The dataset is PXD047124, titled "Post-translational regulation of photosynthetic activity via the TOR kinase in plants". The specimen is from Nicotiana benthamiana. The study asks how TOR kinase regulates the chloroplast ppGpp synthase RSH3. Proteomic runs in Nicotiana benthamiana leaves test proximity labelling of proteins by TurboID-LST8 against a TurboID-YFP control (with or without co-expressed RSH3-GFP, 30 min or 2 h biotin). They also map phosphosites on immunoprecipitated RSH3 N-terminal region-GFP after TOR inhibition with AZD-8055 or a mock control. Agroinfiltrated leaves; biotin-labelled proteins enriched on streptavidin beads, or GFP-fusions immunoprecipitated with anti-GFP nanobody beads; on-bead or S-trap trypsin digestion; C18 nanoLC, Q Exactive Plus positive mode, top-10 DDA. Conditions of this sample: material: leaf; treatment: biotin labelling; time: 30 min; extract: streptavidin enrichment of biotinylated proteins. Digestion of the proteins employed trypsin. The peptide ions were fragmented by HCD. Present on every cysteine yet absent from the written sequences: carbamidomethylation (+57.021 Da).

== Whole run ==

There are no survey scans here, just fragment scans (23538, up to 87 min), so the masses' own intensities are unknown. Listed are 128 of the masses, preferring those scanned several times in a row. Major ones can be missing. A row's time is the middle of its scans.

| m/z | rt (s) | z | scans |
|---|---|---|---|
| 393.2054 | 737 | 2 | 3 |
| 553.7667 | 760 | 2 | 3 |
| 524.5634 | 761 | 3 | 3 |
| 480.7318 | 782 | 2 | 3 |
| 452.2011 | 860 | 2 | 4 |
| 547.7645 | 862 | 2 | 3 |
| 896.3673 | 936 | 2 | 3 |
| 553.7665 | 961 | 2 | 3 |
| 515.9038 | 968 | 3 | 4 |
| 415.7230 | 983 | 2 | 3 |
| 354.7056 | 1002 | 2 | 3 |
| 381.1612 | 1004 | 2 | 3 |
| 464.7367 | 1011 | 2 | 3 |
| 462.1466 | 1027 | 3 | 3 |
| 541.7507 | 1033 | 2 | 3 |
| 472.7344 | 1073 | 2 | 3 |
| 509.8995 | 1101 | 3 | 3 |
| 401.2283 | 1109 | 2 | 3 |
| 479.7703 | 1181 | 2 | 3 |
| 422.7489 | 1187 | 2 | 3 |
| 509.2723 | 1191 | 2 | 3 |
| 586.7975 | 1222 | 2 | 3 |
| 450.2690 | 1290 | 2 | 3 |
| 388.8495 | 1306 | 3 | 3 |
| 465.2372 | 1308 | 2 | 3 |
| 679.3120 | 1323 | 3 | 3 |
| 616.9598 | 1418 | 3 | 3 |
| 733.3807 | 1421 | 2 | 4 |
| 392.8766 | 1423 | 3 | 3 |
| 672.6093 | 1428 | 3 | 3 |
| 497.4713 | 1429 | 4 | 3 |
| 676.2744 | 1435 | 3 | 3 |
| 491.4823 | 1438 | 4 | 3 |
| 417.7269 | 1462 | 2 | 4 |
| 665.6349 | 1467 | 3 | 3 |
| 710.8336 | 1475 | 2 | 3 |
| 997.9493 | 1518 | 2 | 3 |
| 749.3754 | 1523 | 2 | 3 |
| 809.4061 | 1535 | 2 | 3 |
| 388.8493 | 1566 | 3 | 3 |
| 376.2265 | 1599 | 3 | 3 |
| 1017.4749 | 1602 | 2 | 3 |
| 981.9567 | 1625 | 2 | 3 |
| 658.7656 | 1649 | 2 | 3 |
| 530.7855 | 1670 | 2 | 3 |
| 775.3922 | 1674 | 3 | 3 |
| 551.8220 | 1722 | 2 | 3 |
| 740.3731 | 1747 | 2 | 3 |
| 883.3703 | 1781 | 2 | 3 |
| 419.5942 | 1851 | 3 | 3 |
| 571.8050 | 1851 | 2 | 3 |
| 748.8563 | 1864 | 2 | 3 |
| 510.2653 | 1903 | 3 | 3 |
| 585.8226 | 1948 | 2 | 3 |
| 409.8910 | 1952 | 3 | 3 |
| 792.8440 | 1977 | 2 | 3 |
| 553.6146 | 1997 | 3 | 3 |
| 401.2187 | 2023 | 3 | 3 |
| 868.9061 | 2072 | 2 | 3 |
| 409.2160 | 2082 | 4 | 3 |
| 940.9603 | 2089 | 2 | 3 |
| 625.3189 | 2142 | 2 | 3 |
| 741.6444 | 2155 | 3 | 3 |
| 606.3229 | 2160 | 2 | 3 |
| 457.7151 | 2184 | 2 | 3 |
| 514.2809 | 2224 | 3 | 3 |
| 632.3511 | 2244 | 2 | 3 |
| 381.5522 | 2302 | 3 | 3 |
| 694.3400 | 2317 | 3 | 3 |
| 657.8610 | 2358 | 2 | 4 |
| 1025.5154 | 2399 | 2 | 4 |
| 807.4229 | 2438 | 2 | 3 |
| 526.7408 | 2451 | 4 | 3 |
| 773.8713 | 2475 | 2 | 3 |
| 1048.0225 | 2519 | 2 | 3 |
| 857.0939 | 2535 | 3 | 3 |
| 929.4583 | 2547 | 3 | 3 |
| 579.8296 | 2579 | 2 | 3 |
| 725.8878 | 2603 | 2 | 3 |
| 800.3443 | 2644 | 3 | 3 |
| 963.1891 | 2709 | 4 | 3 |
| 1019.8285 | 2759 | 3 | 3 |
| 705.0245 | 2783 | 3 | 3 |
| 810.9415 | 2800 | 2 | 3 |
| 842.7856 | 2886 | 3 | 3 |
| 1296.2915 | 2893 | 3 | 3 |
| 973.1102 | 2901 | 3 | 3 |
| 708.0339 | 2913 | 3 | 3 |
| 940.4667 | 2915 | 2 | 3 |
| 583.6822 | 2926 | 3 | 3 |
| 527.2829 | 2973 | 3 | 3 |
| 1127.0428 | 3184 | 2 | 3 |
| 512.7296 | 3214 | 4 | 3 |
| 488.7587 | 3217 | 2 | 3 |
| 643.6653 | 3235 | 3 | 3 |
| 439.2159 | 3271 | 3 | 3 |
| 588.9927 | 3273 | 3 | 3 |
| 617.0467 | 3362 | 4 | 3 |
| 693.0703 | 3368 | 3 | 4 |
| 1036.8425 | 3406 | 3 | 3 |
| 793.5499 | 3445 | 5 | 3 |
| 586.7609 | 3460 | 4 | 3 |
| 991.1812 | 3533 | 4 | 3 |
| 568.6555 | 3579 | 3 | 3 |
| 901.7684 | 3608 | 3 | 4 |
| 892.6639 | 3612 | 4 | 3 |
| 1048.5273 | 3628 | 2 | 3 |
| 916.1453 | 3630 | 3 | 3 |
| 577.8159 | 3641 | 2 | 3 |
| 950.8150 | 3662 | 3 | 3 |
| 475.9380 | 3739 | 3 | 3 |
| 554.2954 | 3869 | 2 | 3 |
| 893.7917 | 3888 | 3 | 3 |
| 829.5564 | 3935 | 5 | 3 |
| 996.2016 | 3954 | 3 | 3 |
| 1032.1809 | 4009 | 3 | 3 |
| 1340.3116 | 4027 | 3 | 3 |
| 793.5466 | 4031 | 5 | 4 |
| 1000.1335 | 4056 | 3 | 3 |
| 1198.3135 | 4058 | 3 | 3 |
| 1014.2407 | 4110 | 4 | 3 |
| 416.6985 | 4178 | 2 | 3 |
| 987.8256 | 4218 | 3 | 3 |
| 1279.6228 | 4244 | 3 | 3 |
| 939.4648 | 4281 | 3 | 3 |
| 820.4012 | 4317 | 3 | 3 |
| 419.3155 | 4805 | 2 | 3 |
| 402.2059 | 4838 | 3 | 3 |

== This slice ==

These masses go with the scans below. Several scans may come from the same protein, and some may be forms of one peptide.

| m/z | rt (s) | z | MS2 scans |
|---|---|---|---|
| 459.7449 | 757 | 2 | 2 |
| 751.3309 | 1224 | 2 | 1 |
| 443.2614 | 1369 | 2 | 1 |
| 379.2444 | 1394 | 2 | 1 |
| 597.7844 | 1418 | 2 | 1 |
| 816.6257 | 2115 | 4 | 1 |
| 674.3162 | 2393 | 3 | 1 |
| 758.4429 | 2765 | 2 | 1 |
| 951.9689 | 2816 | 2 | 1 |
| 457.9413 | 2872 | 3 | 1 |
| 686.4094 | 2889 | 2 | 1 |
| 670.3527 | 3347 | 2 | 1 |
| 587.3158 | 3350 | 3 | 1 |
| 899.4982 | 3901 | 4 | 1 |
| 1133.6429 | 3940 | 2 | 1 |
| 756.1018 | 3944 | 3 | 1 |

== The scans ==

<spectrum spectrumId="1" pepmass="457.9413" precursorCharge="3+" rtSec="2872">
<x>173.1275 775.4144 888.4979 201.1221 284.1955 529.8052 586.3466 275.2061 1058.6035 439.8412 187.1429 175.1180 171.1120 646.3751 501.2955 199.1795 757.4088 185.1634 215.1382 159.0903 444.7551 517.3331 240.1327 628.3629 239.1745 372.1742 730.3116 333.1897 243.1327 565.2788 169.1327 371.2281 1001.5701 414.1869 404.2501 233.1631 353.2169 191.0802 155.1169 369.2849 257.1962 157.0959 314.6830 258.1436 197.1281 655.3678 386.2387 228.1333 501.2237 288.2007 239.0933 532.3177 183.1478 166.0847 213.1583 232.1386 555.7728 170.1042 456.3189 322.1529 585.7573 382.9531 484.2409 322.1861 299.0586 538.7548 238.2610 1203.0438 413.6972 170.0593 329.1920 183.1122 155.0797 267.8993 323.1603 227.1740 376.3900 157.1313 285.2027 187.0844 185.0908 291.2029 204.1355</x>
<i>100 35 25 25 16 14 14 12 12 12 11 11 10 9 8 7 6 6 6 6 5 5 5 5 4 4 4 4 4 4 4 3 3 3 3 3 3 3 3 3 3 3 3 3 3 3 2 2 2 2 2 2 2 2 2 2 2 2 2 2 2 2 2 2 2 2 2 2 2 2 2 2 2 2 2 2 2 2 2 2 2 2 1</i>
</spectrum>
Annotated peaks:
171.1120	int(LG)
173.1275	a(2)
183.1122	b(2)-H2O
185.1634	int(VL-CO)
199.1795	int(LI-CO)
201.1221	b(2)
213.1583	int(VL)
215.1382	int(IE-CO)
227.1740	int(LI)
240.1327	int(EK-H2O)
243.1327	int(IE)
257.1962	y(2)-H2O
258.1436	int(EK)
275.2061	y(2)
284.1955	int(LGL)
314.6830	y(5)-H2O²⁺
353.2169	b(4)-H2O
371.2281	b(4)
372.1742	int(IEE)
386.2387	y(3)-H2O
404.2501	y(3)
444.7551	y(7)²⁺
501.2955	y(8)²⁺
517.3331	y(4)
529.8052	y(9)²⁺
586.3466	y(10)²⁺
628.3629	y(5)-H2O
646.3751	y(5)
757.4088	y(6)-H2O
775.4144	y(6)
888.4979	y(7)
1058.6035	y(9)
Call: TVLGLIEELEKK [99%]
Source protein: RuBisCO large subunit-binding protein subunit alpha (LOC104245920, A0A1U7YDA0, Nicotiana sylvestris)

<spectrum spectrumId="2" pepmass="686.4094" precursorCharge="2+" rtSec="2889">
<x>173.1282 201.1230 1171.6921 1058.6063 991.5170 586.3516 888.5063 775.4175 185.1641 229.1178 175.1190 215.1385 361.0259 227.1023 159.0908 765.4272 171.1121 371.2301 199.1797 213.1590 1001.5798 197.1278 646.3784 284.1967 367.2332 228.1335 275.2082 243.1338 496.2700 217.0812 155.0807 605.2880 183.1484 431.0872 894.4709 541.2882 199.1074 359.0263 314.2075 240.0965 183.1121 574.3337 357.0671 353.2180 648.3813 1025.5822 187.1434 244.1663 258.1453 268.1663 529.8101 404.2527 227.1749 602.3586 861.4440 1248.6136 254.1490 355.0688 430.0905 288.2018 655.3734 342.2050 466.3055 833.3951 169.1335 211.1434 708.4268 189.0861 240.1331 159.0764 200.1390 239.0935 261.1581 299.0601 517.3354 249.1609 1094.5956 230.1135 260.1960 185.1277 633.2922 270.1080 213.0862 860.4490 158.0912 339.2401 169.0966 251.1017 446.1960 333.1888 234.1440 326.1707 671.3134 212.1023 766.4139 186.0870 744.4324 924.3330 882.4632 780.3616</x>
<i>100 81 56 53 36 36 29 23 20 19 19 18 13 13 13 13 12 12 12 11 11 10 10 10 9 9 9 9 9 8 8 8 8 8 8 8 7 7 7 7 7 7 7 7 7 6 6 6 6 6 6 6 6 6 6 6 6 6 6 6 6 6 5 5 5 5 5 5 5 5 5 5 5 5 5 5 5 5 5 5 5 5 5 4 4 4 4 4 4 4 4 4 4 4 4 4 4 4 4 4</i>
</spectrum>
Same neutral mass as scan 1, at another charge and at about the same time. The peaks in common include scan 1's y(3), y(4), y(5), y(6), y(7), y(9), y(9)²⁺ and y(10)²⁺.
Annotated peaks:
171.1121	int(LG)
173.1282	a(2)
183.1121	b(2)-H2O
185.1641	int(VL-CO)
199.1797	int(LI-CO)
201.1230	b(2)
213.1590	int(VL)
215.1385	int(IE-CO)
227.1749	int(LI)
240.1331	int(EK-H2O)
243.1338	int(IE)
258.1453	int(EK)
275.2082	y(2)
284.1967	int(LGL)
314.2075	b(3)
353.2180	b(4)-H2O
371.2301	b(4)
404.2527	y(3)
466.3055	b(5)-H2O
517.3354	y(4)
529.8101	y(9)²⁺
586.3516	y(10)²⁺
646.3784	y(5)
708.4268	b(7)-H2O
775.4175	y(6)
888.5063	y(7)
1001.5798	y(8)
1058.6063	y(9)
1171.6921	y(10)
Call: TVLGLIEELEKK [99%]
Source protein: RuBisCO large subunit-binding protein subunit alpha (LOC104245920, A0A1U7YDA0, Nicotiana sylvestris)
Further peaks fit a co-eluting peptide: LDLVGPIVEQPEYNLLSR (3+, m/z 685.71): y(1) 175.1190, b(2) 229.1178, b(3) 342.2050, y(5) 602.3586, y(6) 765.4272, y(7) 894.4709, y(8) 991.5170

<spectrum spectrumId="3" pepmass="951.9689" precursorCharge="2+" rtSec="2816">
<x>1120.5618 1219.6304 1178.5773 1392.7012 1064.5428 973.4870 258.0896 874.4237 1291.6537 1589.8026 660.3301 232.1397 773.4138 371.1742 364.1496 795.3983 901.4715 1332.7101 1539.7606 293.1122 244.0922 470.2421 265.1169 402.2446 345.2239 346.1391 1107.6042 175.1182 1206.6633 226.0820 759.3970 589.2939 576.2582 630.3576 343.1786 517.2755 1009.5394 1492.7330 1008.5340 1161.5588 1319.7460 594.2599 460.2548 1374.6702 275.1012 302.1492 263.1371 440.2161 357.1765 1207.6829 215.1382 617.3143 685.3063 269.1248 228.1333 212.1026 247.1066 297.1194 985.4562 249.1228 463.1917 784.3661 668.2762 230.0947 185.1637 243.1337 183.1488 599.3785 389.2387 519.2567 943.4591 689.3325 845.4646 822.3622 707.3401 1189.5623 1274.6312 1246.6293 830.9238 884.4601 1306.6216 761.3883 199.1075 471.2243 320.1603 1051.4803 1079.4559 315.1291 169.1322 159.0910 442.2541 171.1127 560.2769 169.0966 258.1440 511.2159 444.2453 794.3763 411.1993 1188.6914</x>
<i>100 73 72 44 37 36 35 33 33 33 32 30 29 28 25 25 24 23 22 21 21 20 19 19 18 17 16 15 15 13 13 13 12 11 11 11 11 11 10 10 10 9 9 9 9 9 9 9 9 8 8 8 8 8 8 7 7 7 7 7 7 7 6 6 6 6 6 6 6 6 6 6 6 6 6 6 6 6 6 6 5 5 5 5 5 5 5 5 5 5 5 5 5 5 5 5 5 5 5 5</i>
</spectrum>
Annotated peaks:
175.1182	y(1)
232.1397	y(2)
265.1169	a(2)
275.1012	b(2)-H2O
293.1122	b(2)
302.1492	int(AFT-H2O)
320.1603	int(AFT)
345.2239	y(3)
346.1391	b(3)-H2O
364.1496	b(3)
460.2548	y(4)
511.2159	b(4)
519.2567	int(LNYQ)
589.2939	y(5)
594.2599	b(5)-H2O
660.3301	y(6)
707.3401	b(6)-H2O
761.3883	y(13)-H2O²⁺
773.4138	y(7)
822.3622	b(7)-NH3
901.4715	y(8)
1064.5428	y(9)
1161.5588	y(10)-NH3
1178.5773	y(10)
1274.6312	y(11)-NH3
1291.6537	y(11)
1392.7012	y(12)
Call: EYAFTLNYQLAEDLGR [99%]
Source protein: Acyl-coenzyme A oxidase (LOC104232031, A0A1U7X921, Nicotiana sylvestris)

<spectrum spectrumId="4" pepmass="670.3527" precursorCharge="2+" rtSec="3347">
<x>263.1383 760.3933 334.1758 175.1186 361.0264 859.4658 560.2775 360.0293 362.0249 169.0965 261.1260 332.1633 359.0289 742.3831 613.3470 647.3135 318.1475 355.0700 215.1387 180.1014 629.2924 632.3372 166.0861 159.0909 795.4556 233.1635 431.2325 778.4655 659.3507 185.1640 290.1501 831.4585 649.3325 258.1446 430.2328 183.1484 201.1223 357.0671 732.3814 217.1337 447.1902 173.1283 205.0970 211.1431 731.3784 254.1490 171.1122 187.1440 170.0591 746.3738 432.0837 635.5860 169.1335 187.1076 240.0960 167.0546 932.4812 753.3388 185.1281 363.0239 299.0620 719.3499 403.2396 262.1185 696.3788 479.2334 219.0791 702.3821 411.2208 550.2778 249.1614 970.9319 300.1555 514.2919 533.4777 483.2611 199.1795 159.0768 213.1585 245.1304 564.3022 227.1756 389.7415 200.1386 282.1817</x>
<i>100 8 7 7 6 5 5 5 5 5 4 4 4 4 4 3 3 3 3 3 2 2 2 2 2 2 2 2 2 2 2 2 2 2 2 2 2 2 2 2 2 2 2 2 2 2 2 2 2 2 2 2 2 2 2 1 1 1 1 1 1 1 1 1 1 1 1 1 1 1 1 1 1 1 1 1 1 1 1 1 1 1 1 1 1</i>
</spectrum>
Annotated peaks:
166.0861	y(1)
169.0965	int(AP)
171.1122	int(AV)
173.1283	int(SL-CO)
185.1640	int(LV-CO)
201.1223	int(SL)
213.1585	int(LV)
219.0791	int(M(+15.99)A)
245.1304	y(2)-H2O
261.1260	b(2)
263.1383	y(2)
300.1555	int(AVE)
318.1475	int(M(+15.99)AV)
332.1633	b(3)
334.1758	y(3)
403.2396	a(4)
431.2325	b(4)
447.1902	int(M(+15.99)AVE)
560.2775	b(5)
629.2924	b(6)-H2O
647.3135	b(6)
742.3831	b(7)-H2O
760.3933	b(7)
795.4556	b(8)-CH4SO
831.4585	a(8)
859.4658	b(8)
Call: LM(+15.99)AVESLVFAPF [99%]
Source protein: H(+)-exporting diphosphatase (NbPPA1.1, A0A238MN04, Nicotiana benthamiana)

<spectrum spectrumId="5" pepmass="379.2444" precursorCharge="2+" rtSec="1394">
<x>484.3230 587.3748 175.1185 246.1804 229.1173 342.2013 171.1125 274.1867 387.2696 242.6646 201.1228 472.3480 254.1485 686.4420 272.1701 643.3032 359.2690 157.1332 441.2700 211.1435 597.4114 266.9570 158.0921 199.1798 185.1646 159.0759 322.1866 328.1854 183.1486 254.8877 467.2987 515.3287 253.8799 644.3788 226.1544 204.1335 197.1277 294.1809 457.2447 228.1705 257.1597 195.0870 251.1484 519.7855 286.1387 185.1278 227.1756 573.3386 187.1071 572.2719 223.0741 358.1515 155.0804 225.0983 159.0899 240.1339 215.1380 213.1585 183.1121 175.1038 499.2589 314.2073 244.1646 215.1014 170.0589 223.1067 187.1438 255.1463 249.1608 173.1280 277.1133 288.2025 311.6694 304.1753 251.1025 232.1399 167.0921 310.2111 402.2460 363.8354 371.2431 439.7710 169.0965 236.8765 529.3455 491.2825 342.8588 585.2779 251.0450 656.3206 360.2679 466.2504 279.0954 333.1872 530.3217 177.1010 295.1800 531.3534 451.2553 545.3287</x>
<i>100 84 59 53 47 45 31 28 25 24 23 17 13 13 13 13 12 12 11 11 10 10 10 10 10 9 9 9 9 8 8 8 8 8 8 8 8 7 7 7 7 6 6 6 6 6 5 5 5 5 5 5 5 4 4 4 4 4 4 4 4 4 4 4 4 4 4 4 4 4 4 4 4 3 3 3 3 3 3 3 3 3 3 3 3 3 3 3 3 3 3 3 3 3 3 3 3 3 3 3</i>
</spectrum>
Annotated peaks:
171.1125	b(2)
228.1705	y(2)-H2O
246.1804	y(2)
286.1387	b(3)
328.1854	int(VDL)
342.2013	int(DLI)
441.2700	int(VDLI)
472.3480	y(4)
587.3748	y(5)
686.4420	y(6)
Call: AVDLIVK [95%]
Source protein: 2-isopropylmalate synthase (LOC104225991, A0A1U7WFY8, Nicotiana sylvestris)

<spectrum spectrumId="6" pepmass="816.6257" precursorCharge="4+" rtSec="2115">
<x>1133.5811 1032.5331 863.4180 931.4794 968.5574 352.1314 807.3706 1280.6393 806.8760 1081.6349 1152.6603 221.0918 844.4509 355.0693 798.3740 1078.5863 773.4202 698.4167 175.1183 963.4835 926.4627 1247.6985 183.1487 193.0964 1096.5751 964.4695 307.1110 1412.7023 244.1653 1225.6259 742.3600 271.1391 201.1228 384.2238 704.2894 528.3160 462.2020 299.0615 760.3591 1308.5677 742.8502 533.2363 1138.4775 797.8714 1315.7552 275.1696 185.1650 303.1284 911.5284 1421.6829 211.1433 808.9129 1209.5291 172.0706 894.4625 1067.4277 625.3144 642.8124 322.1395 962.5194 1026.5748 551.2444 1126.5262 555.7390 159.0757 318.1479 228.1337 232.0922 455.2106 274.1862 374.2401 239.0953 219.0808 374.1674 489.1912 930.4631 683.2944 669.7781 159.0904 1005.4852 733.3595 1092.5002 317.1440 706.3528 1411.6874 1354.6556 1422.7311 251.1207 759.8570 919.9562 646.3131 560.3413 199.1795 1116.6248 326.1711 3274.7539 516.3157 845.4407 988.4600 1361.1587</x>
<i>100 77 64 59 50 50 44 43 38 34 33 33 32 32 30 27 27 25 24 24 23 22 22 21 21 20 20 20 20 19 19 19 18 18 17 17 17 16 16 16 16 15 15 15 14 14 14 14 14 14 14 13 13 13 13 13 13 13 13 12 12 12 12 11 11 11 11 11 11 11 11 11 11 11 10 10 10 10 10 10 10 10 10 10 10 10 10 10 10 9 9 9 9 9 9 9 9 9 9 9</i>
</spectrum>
Annotated peaks:
232.0922	b(3)
275.1696	y(2)
303.1284	b(4)
374.1674	b(5)
374.2401	y(3)
489.1912	b(6)
560.3413	y(5)
669.7781	b(14)²⁺
704.2894	b(15)-H2O²⁺
733.3595	y(13)-H2O²⁺
742.3600	y(13)²⁺
797.8714	y(14)-H2O²⁺
798.3740	y(14)-NH3²⁺
806.8760	y(14)²⁺
807.3706	y(14)²⁺ 13C
863.4180	y(15)²⁺
919.9562	y(16)²⁺
926.4627	y(8)
963.4835	y(17)²⁺
1067.4277	b(11)
1096.5751	y(10)
1138.4775	b(12)
1225.6259	y(11)
1354.6556	y(12)
Call: SSGAADDKN(+0.98)GYAAESLIEEEEGINDHSVVQK [95%]
Source protein: H(+)-exporting diphosphatase (NbPPA1.1, A0A238MN04, Nicotiana benthamiana)

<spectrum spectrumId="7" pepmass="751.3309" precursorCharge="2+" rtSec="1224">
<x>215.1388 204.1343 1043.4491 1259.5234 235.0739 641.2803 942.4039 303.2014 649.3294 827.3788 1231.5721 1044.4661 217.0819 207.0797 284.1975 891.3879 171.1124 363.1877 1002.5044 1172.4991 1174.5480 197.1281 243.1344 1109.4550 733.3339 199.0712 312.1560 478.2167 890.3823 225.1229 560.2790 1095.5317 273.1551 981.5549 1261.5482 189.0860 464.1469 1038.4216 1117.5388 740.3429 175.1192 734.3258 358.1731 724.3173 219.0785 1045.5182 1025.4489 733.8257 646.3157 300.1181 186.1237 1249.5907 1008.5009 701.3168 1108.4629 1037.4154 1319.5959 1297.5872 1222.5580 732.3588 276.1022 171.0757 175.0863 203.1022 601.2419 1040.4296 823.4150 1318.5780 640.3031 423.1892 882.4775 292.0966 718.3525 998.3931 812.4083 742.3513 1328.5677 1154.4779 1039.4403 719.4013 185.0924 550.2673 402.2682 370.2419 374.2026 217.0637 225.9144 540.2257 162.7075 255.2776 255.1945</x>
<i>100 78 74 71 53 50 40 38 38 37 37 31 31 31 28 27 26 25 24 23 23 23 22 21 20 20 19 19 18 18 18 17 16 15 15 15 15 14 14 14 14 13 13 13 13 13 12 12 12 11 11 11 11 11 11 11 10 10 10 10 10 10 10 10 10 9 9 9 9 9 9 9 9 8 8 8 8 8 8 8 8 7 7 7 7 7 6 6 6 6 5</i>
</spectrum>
Annotated peaks:
215.1388	a(2)
225.1229	b(2)-H2O
243.1344	b(2)
312.1560	b(3)-H2O
363.1877	y(3)
478.2167	y(4)
641.2803	y(5)
740.3429	y(6)
827.3788	y(7)
942.4039	y(8)
1025.4489	y(9)-H2O
1043.4491	y(9)
1154.4779	y(10)-H2O
1172.4991	y(10)
1259.5234	y(11)
Call: ELSETDSVYDSEK [99%]
Source protein: RuBisCO large subunit-binding protein subunit alpha (LOC104245920, A0A1U7YDA0, Nicotiana sylvestris)

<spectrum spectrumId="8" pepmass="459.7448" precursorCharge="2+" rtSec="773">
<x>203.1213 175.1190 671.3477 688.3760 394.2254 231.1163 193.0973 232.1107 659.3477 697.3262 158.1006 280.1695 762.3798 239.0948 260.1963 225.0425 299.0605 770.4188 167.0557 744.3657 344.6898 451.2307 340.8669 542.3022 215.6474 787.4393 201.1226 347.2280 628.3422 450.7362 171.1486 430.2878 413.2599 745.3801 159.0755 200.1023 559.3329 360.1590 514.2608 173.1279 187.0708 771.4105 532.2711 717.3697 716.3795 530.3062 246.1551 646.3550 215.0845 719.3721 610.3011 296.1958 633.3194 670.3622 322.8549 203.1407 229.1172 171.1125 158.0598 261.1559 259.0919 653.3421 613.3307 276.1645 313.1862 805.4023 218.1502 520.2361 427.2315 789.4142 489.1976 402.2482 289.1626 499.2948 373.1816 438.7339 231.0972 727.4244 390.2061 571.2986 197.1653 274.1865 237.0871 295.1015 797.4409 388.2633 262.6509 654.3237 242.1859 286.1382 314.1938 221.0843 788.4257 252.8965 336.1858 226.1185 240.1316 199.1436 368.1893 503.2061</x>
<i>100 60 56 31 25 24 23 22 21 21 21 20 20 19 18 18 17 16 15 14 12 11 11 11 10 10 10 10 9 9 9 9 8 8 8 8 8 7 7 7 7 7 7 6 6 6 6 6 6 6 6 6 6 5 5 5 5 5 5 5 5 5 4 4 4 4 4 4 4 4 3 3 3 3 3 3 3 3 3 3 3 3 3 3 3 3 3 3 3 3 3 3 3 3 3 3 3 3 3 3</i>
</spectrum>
Annotated peaks:
175.1190	y(1)
201.1226	int(VE-CO)
203.1213	a(2)
229.1172	int(VE)
231.0972	int(EE-CO)
231.1163	b(2)
259.0919	int(EE)
280.1695	y(4)²⁺
314.1938	y(2)-NH3
344.6898	y(5)²⁺
360.1590	b(3)
394.2254	y(6)²⁺
413.2599	y(3)-NH3
430.2878	y(3)
450.7362	prec-H2O²⁺
451.2307	prec-NH3²⁺
489.1976	b(4)
514.2608	int(EEVR)
542.3022	y(4)-NH3
559.3329	y(4)
670.3622	y(5)-H2O
671.3477	y(5)-NH3
688.3760	y(5)
716.3795	a(6)
744.3657	b(6)
770.4188	y(6)-NH3
787.4393	y(6)
Call: MVEEVRR [98%]
Source protein: H(+)-exporting diphosphatase (NbPPA1.1, A0A238MN04, Nicotiana benthamiana)

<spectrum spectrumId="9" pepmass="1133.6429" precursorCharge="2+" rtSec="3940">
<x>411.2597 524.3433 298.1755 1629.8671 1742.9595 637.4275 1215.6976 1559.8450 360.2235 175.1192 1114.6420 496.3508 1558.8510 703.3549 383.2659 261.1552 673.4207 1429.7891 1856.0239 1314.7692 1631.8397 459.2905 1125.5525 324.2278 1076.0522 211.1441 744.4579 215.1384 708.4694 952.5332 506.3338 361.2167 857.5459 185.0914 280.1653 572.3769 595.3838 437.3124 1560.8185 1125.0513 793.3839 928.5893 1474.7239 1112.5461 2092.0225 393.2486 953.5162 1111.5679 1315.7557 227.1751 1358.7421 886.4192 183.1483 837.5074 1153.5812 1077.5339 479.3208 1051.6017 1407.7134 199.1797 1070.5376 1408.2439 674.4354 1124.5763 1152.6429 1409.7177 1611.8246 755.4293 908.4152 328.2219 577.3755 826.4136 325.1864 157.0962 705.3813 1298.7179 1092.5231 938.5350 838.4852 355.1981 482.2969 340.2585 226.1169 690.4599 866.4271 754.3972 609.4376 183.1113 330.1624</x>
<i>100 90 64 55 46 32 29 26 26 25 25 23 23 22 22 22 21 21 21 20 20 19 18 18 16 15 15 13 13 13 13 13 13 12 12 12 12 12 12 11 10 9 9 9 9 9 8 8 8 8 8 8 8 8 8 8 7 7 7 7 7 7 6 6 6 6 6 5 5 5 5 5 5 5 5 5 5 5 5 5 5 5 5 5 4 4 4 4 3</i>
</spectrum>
Annotated peaks:
157.0962	a(2)
183.1483	int(PL-CO)
185.0914	b(2)
199.1797	int(LL-CO)
211.1441	int(PL)
215.1384	int(TL)
227.1751	int(LL)
261.1552	y(2)
280.1653	b(3)-H2O
298.1755	b(3)
324.2278	int(PLL)
340.2585	int(LLI)
360.2235	y(3)
383.2659	a(4)
393.2486	b(4)-H2O
411.2597	b(4)
437.3124	int(PLLI)
459.2905	y(4)
496.3508	a(5)
506.3338	b(5)-H2O
524.3433	b(5)
572.3769	y(5)
637.4275	b(6)
673.4207	y(6)
690.4599	b(7)-H2O
708.4694	b(7)
744.4579	y(7)
837.5074	b(8)
857.5459	y(8)
928.5893	y(9)
952.5332	b(9)
1051.6017	b(10)
1114.6420	y(11)
1152.6429	b(11)
1215.6976	y(12)
1314.7692	y(13)
1429.7891	y(14)
1629.8671	y(16)
1742.9595	y(17)
1856.0239	y(18)
Call: SPLLIIAEDVTGEALATLVVNK [90%]
Source protein: RuBisCO large subunit-binding protein subunit alpha (LOC104245920, A0A1U7YDA0, Nicotiana sylvestris)

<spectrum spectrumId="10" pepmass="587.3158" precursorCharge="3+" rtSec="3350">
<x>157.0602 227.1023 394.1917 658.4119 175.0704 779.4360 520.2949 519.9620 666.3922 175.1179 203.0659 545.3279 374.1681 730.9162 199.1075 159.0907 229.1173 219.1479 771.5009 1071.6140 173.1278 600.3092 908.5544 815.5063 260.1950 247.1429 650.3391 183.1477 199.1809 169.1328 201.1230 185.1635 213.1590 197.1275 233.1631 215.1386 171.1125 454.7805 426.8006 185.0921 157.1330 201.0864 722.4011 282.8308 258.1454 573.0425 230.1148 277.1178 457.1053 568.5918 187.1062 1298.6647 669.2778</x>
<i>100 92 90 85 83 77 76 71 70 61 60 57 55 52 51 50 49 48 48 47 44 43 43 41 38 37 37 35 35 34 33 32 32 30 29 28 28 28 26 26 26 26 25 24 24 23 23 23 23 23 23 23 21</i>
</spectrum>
Annotated peaks:
175.0704	a(2)
203.0659	b(2)
260.1950	y(2)
374.1681	int(PEF)
454.7805	y(8)²⁺
519.9620	y(13)³⁺
520.2949	y(13)³⁺ 13C
545.3279	y(5)
658.4119	y(6)
666.3922	y(11)²⁺
722.4011	y(12)-NH3²⁺
730.9162	y(12)²⁺
771.5009	y(7)
779.4360	y(13)²⁺
908.5544	y(8)
1071.6140	y(9)
Call: SDPEFLYHILGEVIK [99%]
Source protein: 2-isopropylmalate synthase (LOC104225991, A0A1U7WFY8, Nicotiana sylvestris)

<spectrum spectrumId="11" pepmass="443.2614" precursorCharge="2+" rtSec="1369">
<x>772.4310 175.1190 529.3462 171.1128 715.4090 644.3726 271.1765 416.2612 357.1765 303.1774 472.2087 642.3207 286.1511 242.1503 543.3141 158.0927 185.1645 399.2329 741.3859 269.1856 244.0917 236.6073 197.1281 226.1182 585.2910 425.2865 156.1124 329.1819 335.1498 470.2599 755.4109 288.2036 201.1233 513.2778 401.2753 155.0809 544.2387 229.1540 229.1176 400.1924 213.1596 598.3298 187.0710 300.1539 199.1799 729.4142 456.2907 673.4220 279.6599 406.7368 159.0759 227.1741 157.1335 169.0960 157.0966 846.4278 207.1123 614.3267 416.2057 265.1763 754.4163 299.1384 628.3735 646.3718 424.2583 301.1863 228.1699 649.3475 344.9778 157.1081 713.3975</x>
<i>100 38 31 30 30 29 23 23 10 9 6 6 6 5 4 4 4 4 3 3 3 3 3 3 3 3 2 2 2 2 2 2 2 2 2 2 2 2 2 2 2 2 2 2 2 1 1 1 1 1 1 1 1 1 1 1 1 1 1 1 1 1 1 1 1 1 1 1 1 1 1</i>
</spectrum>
Annotated peaks:
157.1081	y(1)-H2O
158.0927	y(1)-NH3
159.0759	int(AD-CO)
171.1128	b(2)
175.1190	y(1)
187.0710	int(AD)
199.1799	int(II-CO)
201.1233	int(DI-CO)
227.1741	int(II)
229.1176	int(DI)
242.1503	b(3)
244.0917	int(GAD)
265.1763	y(4)²⁺
286.1511	y(2)-NH3
300.1539	int(ADI)
303.1774	y(2)
329.1819	a(4)
357.1765	b(4)
399.2329	y(3)-NH3
416.2612	y(3)
470.2599	b(5)
529.3462	y(4)
644.3726	y(5)
715.4090	y(6)
754.4163	y(7)-H2O
755.4109	y(7)-NH3
772.4310	y(7)
Call: LGADIIQR [99%]
Source protein: RuBisCO large subunit-binding protein subunit alpha (LOC104245920, A0A1U7YDA0, Nicotiana sylvestris)

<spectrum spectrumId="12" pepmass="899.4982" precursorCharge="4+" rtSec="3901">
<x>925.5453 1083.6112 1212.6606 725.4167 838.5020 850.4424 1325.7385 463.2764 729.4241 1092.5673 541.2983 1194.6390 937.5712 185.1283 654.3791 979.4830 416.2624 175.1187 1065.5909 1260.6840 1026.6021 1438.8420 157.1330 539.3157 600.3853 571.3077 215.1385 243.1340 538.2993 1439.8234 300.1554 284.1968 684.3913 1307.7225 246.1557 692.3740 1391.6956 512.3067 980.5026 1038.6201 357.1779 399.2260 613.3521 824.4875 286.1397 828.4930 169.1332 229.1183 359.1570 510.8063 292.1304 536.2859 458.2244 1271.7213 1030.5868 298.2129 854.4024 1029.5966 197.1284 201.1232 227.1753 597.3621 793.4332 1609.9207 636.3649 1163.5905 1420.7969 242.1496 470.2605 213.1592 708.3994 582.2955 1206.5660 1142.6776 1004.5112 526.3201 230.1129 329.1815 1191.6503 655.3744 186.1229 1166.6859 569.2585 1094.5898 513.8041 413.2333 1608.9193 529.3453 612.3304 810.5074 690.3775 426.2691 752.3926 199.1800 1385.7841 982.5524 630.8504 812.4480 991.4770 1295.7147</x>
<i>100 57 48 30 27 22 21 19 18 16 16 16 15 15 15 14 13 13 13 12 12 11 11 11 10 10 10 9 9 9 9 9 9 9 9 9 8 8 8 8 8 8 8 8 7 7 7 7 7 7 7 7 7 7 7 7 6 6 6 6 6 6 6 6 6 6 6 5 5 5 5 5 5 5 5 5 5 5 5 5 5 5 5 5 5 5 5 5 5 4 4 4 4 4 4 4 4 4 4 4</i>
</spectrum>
Annotated peaks:
157.1330	a(2)
169.1332	int(PV-CO)
175.1187	y(1)
185.1283	b(2)
197.1284	int(PV)
199.1800	int(LL-CO)
201.1232	int(VT)
213.1592	int(IV)
215.1385	int(IE-CO)
227.1753	int(LL)
229.1183	int(DI)
230.1129	int(TGA)
242.1496	int(LQ)
243.1340	int(IE)
246.1557	y(2)
284.1968	int(AIV)
286.1397	int(DLG)
292.1304	int(YQ)
298.2129	b(3)
300.1554	int(DIA)
329.1815	int(VTGA)
357.1779	int(LQD)
359.1570	int(TGAE)
399.2260	int(DLGL)
416.2624	y(4)
426.2691	b(4)
463.2764	y(9)²⁺
470.2605	int(LLQD)
513.8041	y(10)²⁺
529.3453	y(5)
541.2983	b(5)
600.3853	y(6)
636.3649	b(6)-H2O
654.3791	b(6)
708.3994	b(7)-NH3
725.4167	b(7)
729.4241	y(7)
810.5074	a(8)
828.4930	y(8)
838.5020	b(8)
925.5453	y(9)
937.5712	b(9)
1026.6021	y(10)
1038.6201	b(10)
1065.5909	y(11)-H2O
1083.6112	y(11)
1166.6859	b(12)
1194.6390	y(12)-H2O
1212.6606	y(12)
1295.7147	b(13)
1307.7225	y(13)-H2O
1325.7385	y(13)
1420.7969	y(14)-H2O
1438.8420	y(14)
1608.9193	y(16)
1609.9207	y(16) 13C
Call: ALLQDIAIVTGAEYQATDLGLLIEGTPVEALGIAR [99%]
Source protein: RuBisCO large subunit-binding protein subunit alpha (LOC104245920, A0A1U7YDA0, Nicotiana sylvestris)

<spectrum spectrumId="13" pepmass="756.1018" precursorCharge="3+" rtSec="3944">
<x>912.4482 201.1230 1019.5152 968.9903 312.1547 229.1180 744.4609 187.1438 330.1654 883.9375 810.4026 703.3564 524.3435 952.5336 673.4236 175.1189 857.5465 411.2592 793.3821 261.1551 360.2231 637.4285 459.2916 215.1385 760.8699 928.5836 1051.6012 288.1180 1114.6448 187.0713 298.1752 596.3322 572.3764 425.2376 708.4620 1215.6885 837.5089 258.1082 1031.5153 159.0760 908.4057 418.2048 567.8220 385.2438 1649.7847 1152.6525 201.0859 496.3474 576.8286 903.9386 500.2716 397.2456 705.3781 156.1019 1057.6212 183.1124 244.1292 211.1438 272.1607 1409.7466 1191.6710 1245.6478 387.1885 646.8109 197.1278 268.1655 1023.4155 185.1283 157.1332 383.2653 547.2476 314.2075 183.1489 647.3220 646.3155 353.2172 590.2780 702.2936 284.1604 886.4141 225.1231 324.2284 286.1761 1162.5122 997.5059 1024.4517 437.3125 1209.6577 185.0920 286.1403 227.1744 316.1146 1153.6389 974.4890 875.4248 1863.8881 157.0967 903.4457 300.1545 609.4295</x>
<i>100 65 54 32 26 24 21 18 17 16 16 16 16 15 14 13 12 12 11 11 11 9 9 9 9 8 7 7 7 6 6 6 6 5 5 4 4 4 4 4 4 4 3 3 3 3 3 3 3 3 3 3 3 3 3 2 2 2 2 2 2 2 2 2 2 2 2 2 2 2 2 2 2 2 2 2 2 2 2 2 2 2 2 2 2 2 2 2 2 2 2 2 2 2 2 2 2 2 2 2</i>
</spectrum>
The same neutral mass as scan 9, at another charge and at about the same time. Recurring here: that scan's y(4), y(5), y(6), y(7), y(8), y(9), y(11) and y(12).
Annotated peaks:
157.0967	a(2)
185.0920	b(2)
244.1292	y(2)-NH3
258.1082	int(GEA)
261.1551	y(2)
268.1655	int(LAT-H2O)
286.1761	int(LAT)
288.1180	int(TGE)
298.1752	b(3)
314.2075	int(TLV)
316.1146	int(AED)
324.2284	int(PLL)
360.2231	y(3)
383.2653	a(4)
385.2438	int(ATLV)
387.1885	int(VTGE)
411.2592	b(4)
437.3125	int(PLLI)
459.2916	y(4)
496.3474	a(5)
524.3435	b(5)
572.3764	y(5)
609.4295	a(6)
637.4285	b(6)
673.4236	y(6)
708.4620	b(7)
744.4609	y(7)
837.5089	b(8)
857.5465	y(8)
928.5836	y(9)
952.5336	b(9)
1051.6012	b(10)
1057.6212	y(10)
1114.6448	y(11)
1152.6525	b(11)
1215.6885	y(12)
1409.7466	b(14)
Call: SPLLIIAEDVTGEALATLVVNK [99%]
Source protein: RuBisCO large subunit-binding protein subunit alpha (LOC104245920, A0A1U7YDA0, Nicotiana sylvestris)
Further peaks fit a co-eluting peptide: DITLGFVDLLRDDFVEQDR (3+, m/z 756.05): y(1) 175.1189, b(2) 229.1180, b(3) 330.1654, y(3) 418.2048, b(5) 500.2716, y(4) 547.2476, y(5) 646.3155, y(6) 793.3821, y(7) 908.4057

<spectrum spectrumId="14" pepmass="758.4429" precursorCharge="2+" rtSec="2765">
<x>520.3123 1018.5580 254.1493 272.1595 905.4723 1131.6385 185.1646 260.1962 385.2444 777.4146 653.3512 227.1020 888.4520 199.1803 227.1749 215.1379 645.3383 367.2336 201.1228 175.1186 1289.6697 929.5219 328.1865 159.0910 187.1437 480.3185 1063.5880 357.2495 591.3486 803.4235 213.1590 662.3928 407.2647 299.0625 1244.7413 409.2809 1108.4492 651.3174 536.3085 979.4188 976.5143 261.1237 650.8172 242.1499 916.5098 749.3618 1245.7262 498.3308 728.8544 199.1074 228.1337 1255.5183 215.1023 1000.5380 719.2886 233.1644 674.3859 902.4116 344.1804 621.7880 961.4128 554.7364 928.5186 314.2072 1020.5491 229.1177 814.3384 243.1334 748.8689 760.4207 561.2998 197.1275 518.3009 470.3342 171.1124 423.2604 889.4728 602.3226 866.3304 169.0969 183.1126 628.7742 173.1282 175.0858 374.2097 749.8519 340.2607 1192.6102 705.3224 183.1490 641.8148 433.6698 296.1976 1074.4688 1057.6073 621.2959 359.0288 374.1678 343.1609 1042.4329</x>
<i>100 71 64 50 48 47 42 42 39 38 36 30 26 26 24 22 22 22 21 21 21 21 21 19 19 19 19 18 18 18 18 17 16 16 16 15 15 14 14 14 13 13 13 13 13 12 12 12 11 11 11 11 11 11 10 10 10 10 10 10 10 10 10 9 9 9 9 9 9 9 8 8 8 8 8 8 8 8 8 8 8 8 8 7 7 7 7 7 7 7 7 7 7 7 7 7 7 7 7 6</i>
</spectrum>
Annotated peaks:
254.1493	b(3)-H2O
260.1962	y(2)
272.1595	b(3)
296.1976	int(SIL-H2O)
314.2072	int(SIL)
340.2607	int(ILL)
357.2495	a(4)
367.2336	b(4)-H2O
374.2097	int(PYL)
385.2444	b(4)
423.2604	y(3)
470.3342	a(5)
480.3185	b(5)-H2O
498.3308	b(5)
520.3123	y(4)
591.3486	y(5)
662.3928	y(6)
777.4146	y(7)
888.4520	y(8)-NH3
905.4723	y(8)
1000.5380	y(9)-H2O
1018.5580	y(9)
1131.6385	y(10)
Call: ASILLLQDAAPYLK [99%]
Source protein: Tropinone reductase-like 3 (LOC107788737, A0A1S3ZNT6, Nicotiana tabacum)

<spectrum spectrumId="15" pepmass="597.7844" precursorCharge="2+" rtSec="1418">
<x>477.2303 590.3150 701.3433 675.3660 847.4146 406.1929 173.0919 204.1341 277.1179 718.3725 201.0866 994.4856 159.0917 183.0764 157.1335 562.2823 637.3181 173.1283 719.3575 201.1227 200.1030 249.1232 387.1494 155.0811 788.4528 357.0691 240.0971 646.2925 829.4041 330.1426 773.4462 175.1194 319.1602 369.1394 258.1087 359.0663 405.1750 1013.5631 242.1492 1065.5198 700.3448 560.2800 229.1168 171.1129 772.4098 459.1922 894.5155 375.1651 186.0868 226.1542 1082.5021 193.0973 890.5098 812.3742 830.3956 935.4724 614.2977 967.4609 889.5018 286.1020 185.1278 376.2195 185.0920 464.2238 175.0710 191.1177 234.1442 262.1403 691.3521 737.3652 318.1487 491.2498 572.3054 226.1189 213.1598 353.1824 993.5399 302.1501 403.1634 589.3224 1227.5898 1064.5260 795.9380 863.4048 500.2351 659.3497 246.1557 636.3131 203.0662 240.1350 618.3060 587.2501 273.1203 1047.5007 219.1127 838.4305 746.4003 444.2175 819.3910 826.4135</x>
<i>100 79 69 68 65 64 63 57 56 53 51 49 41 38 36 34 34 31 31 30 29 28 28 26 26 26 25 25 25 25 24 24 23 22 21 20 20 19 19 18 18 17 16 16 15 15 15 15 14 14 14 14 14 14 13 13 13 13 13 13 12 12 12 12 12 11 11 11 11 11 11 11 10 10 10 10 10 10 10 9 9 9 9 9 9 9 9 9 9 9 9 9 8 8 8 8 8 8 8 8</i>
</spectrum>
Annotated peaks:
173.0919	a(2)
183.0764	b(2)-H2O
201.0866	b(2)
204.1341	y(2)
319.1602	y(3)
330.1426	b(3)-H2O
405.1750	int(FEQ)
406.1929	y(4)
459.1922	b(4)-H2O
477.2303	y(5)
572.3054	y(6)-H2O
587.2501	b(5)-H2O
590.3150	y(6)
701.3433	y(7)-NH3
718.3725	y(7)
829.4041	y(8)-H2O
830.3956	y(8)-NH3
847.4146	y(8)
994.4856	y(9)
1047.5007	y(10)-H2O
1065.5198	y(10)
Call: EAFEQLASDGK [75%]

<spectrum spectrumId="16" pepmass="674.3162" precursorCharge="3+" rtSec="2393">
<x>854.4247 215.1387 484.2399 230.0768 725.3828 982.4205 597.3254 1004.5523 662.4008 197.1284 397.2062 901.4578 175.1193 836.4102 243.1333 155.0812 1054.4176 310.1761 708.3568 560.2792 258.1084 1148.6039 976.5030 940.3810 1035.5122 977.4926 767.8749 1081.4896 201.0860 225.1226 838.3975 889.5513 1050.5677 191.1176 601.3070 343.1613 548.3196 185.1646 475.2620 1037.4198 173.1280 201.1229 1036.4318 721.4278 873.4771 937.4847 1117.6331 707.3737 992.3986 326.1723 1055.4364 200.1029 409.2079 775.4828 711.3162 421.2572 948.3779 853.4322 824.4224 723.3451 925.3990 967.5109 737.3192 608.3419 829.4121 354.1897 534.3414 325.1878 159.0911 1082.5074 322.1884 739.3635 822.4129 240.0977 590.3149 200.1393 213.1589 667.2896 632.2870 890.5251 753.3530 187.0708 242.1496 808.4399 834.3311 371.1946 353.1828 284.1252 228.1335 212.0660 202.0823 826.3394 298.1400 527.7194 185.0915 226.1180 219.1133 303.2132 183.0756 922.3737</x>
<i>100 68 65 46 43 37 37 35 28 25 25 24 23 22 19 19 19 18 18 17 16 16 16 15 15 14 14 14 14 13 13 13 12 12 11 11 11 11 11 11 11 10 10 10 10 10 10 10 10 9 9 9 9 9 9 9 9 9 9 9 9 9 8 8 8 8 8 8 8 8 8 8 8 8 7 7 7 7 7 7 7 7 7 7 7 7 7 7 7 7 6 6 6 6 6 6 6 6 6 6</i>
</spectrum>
Annotated peaks:
215.1387	a(2)
225.1226	b(2)-H2O
243.1333	b(2)
310.1761	y(2)
326.1723	b(3)-H2O
343.1613	int(IDN)
353.1828	int(IEQ-H2O)
354.1897	y(6)-H2O²⁺
371.1946	int(IEQ)
397.2062	y(3)
484.2399	y(4)
597.3254	y(5)
707.3737	y(6)-H2O
708.3568	y(6)-NH3
711.3162	b(6)
725.3828	y(6)
826.3394	b(7)
836.4102	y(7)-H2O
854.4247	y(7)
922.3737	b(8)-H2O
940.3810	b(8)
967.5109	y(8)
1054.4176	b(9)
Call: ELTTEIDNNIEQISSYK + an aluminium ion in place of three protons (+23.958 Da) (site open) [90%]
Source protein: Keratin, type I cytoskeletal 10 (KRT10, P13645, Homo sapiens) (or a close relative), a common contaminant

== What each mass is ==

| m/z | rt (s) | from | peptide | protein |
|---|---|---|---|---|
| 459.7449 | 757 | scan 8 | MVEEVRR | NbPPA1.1 |
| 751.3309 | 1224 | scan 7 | ELSETDSVYDSEK | RuBisCO large subunit-binding protein subunit alpha (A0A1U7YDA0) |
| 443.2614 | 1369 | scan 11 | LGADIIQR | RuBisCO large subunit-binding protein subunit alpha (A0A1U7YDA0) |
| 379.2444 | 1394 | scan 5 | AVDLIVK | 2-isopropylmalate synthase (A0A1U7WFY8) |
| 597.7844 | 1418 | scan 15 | EAFEQLASDGK (uncertain) | - |
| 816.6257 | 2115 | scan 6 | SSGAADDKN(+0.98)GYAAESLIEEEEGINDHSVVQK | NbPPA1.1 |
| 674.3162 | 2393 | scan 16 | ELTTEIDNNIEQISSYK + an aluminium ion in place of three protons (+23.958 Da) (site open) | KRT10 of Homo sapiens (or a close relative), a contaminant |
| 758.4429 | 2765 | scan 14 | ASILLLQDAAPYLK | Tropinone reductase-like 3 (A0A1S3ZNT6) |
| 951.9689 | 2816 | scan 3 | EYAFTLNYQLAEDLGR | Acyl-coenzyme A oxidase (A0A1U7X921) |
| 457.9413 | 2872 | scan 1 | TVLGLIEELEKK | RuBisCO large subunit-binding protein subunit alpha (A0A1U7YDA0) |
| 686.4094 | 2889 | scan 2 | TVLGLIEELEKK | RuBisCO large subunit-binding protein subunit alpha (A0A1U7YDA0) |
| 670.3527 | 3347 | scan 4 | LM(+15.99)AVESLVFAPF | NbPPA1.1 |
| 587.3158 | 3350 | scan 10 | SDPEFLYHILGEVIK | 2-isopropylmalate synthase (A0A1U7WFY8) |
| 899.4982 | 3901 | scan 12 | ALLQDIAIVTGAEYQATDLGLLIEGTPVEALGIAR | RuBisCO large subunit-binding protein subunit alpha (A0A1U7YDA0) |
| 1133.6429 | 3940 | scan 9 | SPLLIIAEDVTGEALATLVVNK | RuBisCO large subunit-binding protein subunit alpha (A0A1U7YDA0) |
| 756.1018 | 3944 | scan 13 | SPLLIIAEDVTGEALATLVVNK | RuBisCO large subunit-binding protein subunit alpha (A0A1U7YDA0) |

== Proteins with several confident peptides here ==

- Scans 1, 2, 7, 9, 11, 12 and 13: 5 peptides of RuBisCO large subunit-binding protein subunit alpha (LOC104245920, A0A1U7YDA0, Nicotiana sylvestris). These scans cover residues 170-181, 292-313, 334-368, 399-411 and 487-494 of its 589 residues.
- Scans 4, 6 and 8: 3 peptides of H(+)-exporting diphosphatase (NbPPA1.1, A0A238MN04, Nicotiana benthamiana). These scans cover residues 43-73, 604-610 and 743-754 of its 766 residues.
- Scans 5 and 10: 2 peptides of 2-isopropylmalate synthase (LOC104225991, A0A1U7WFY8, Nicotiana sylvestris). These scans cover residues 215-229 and 509-515 of its 606 residues.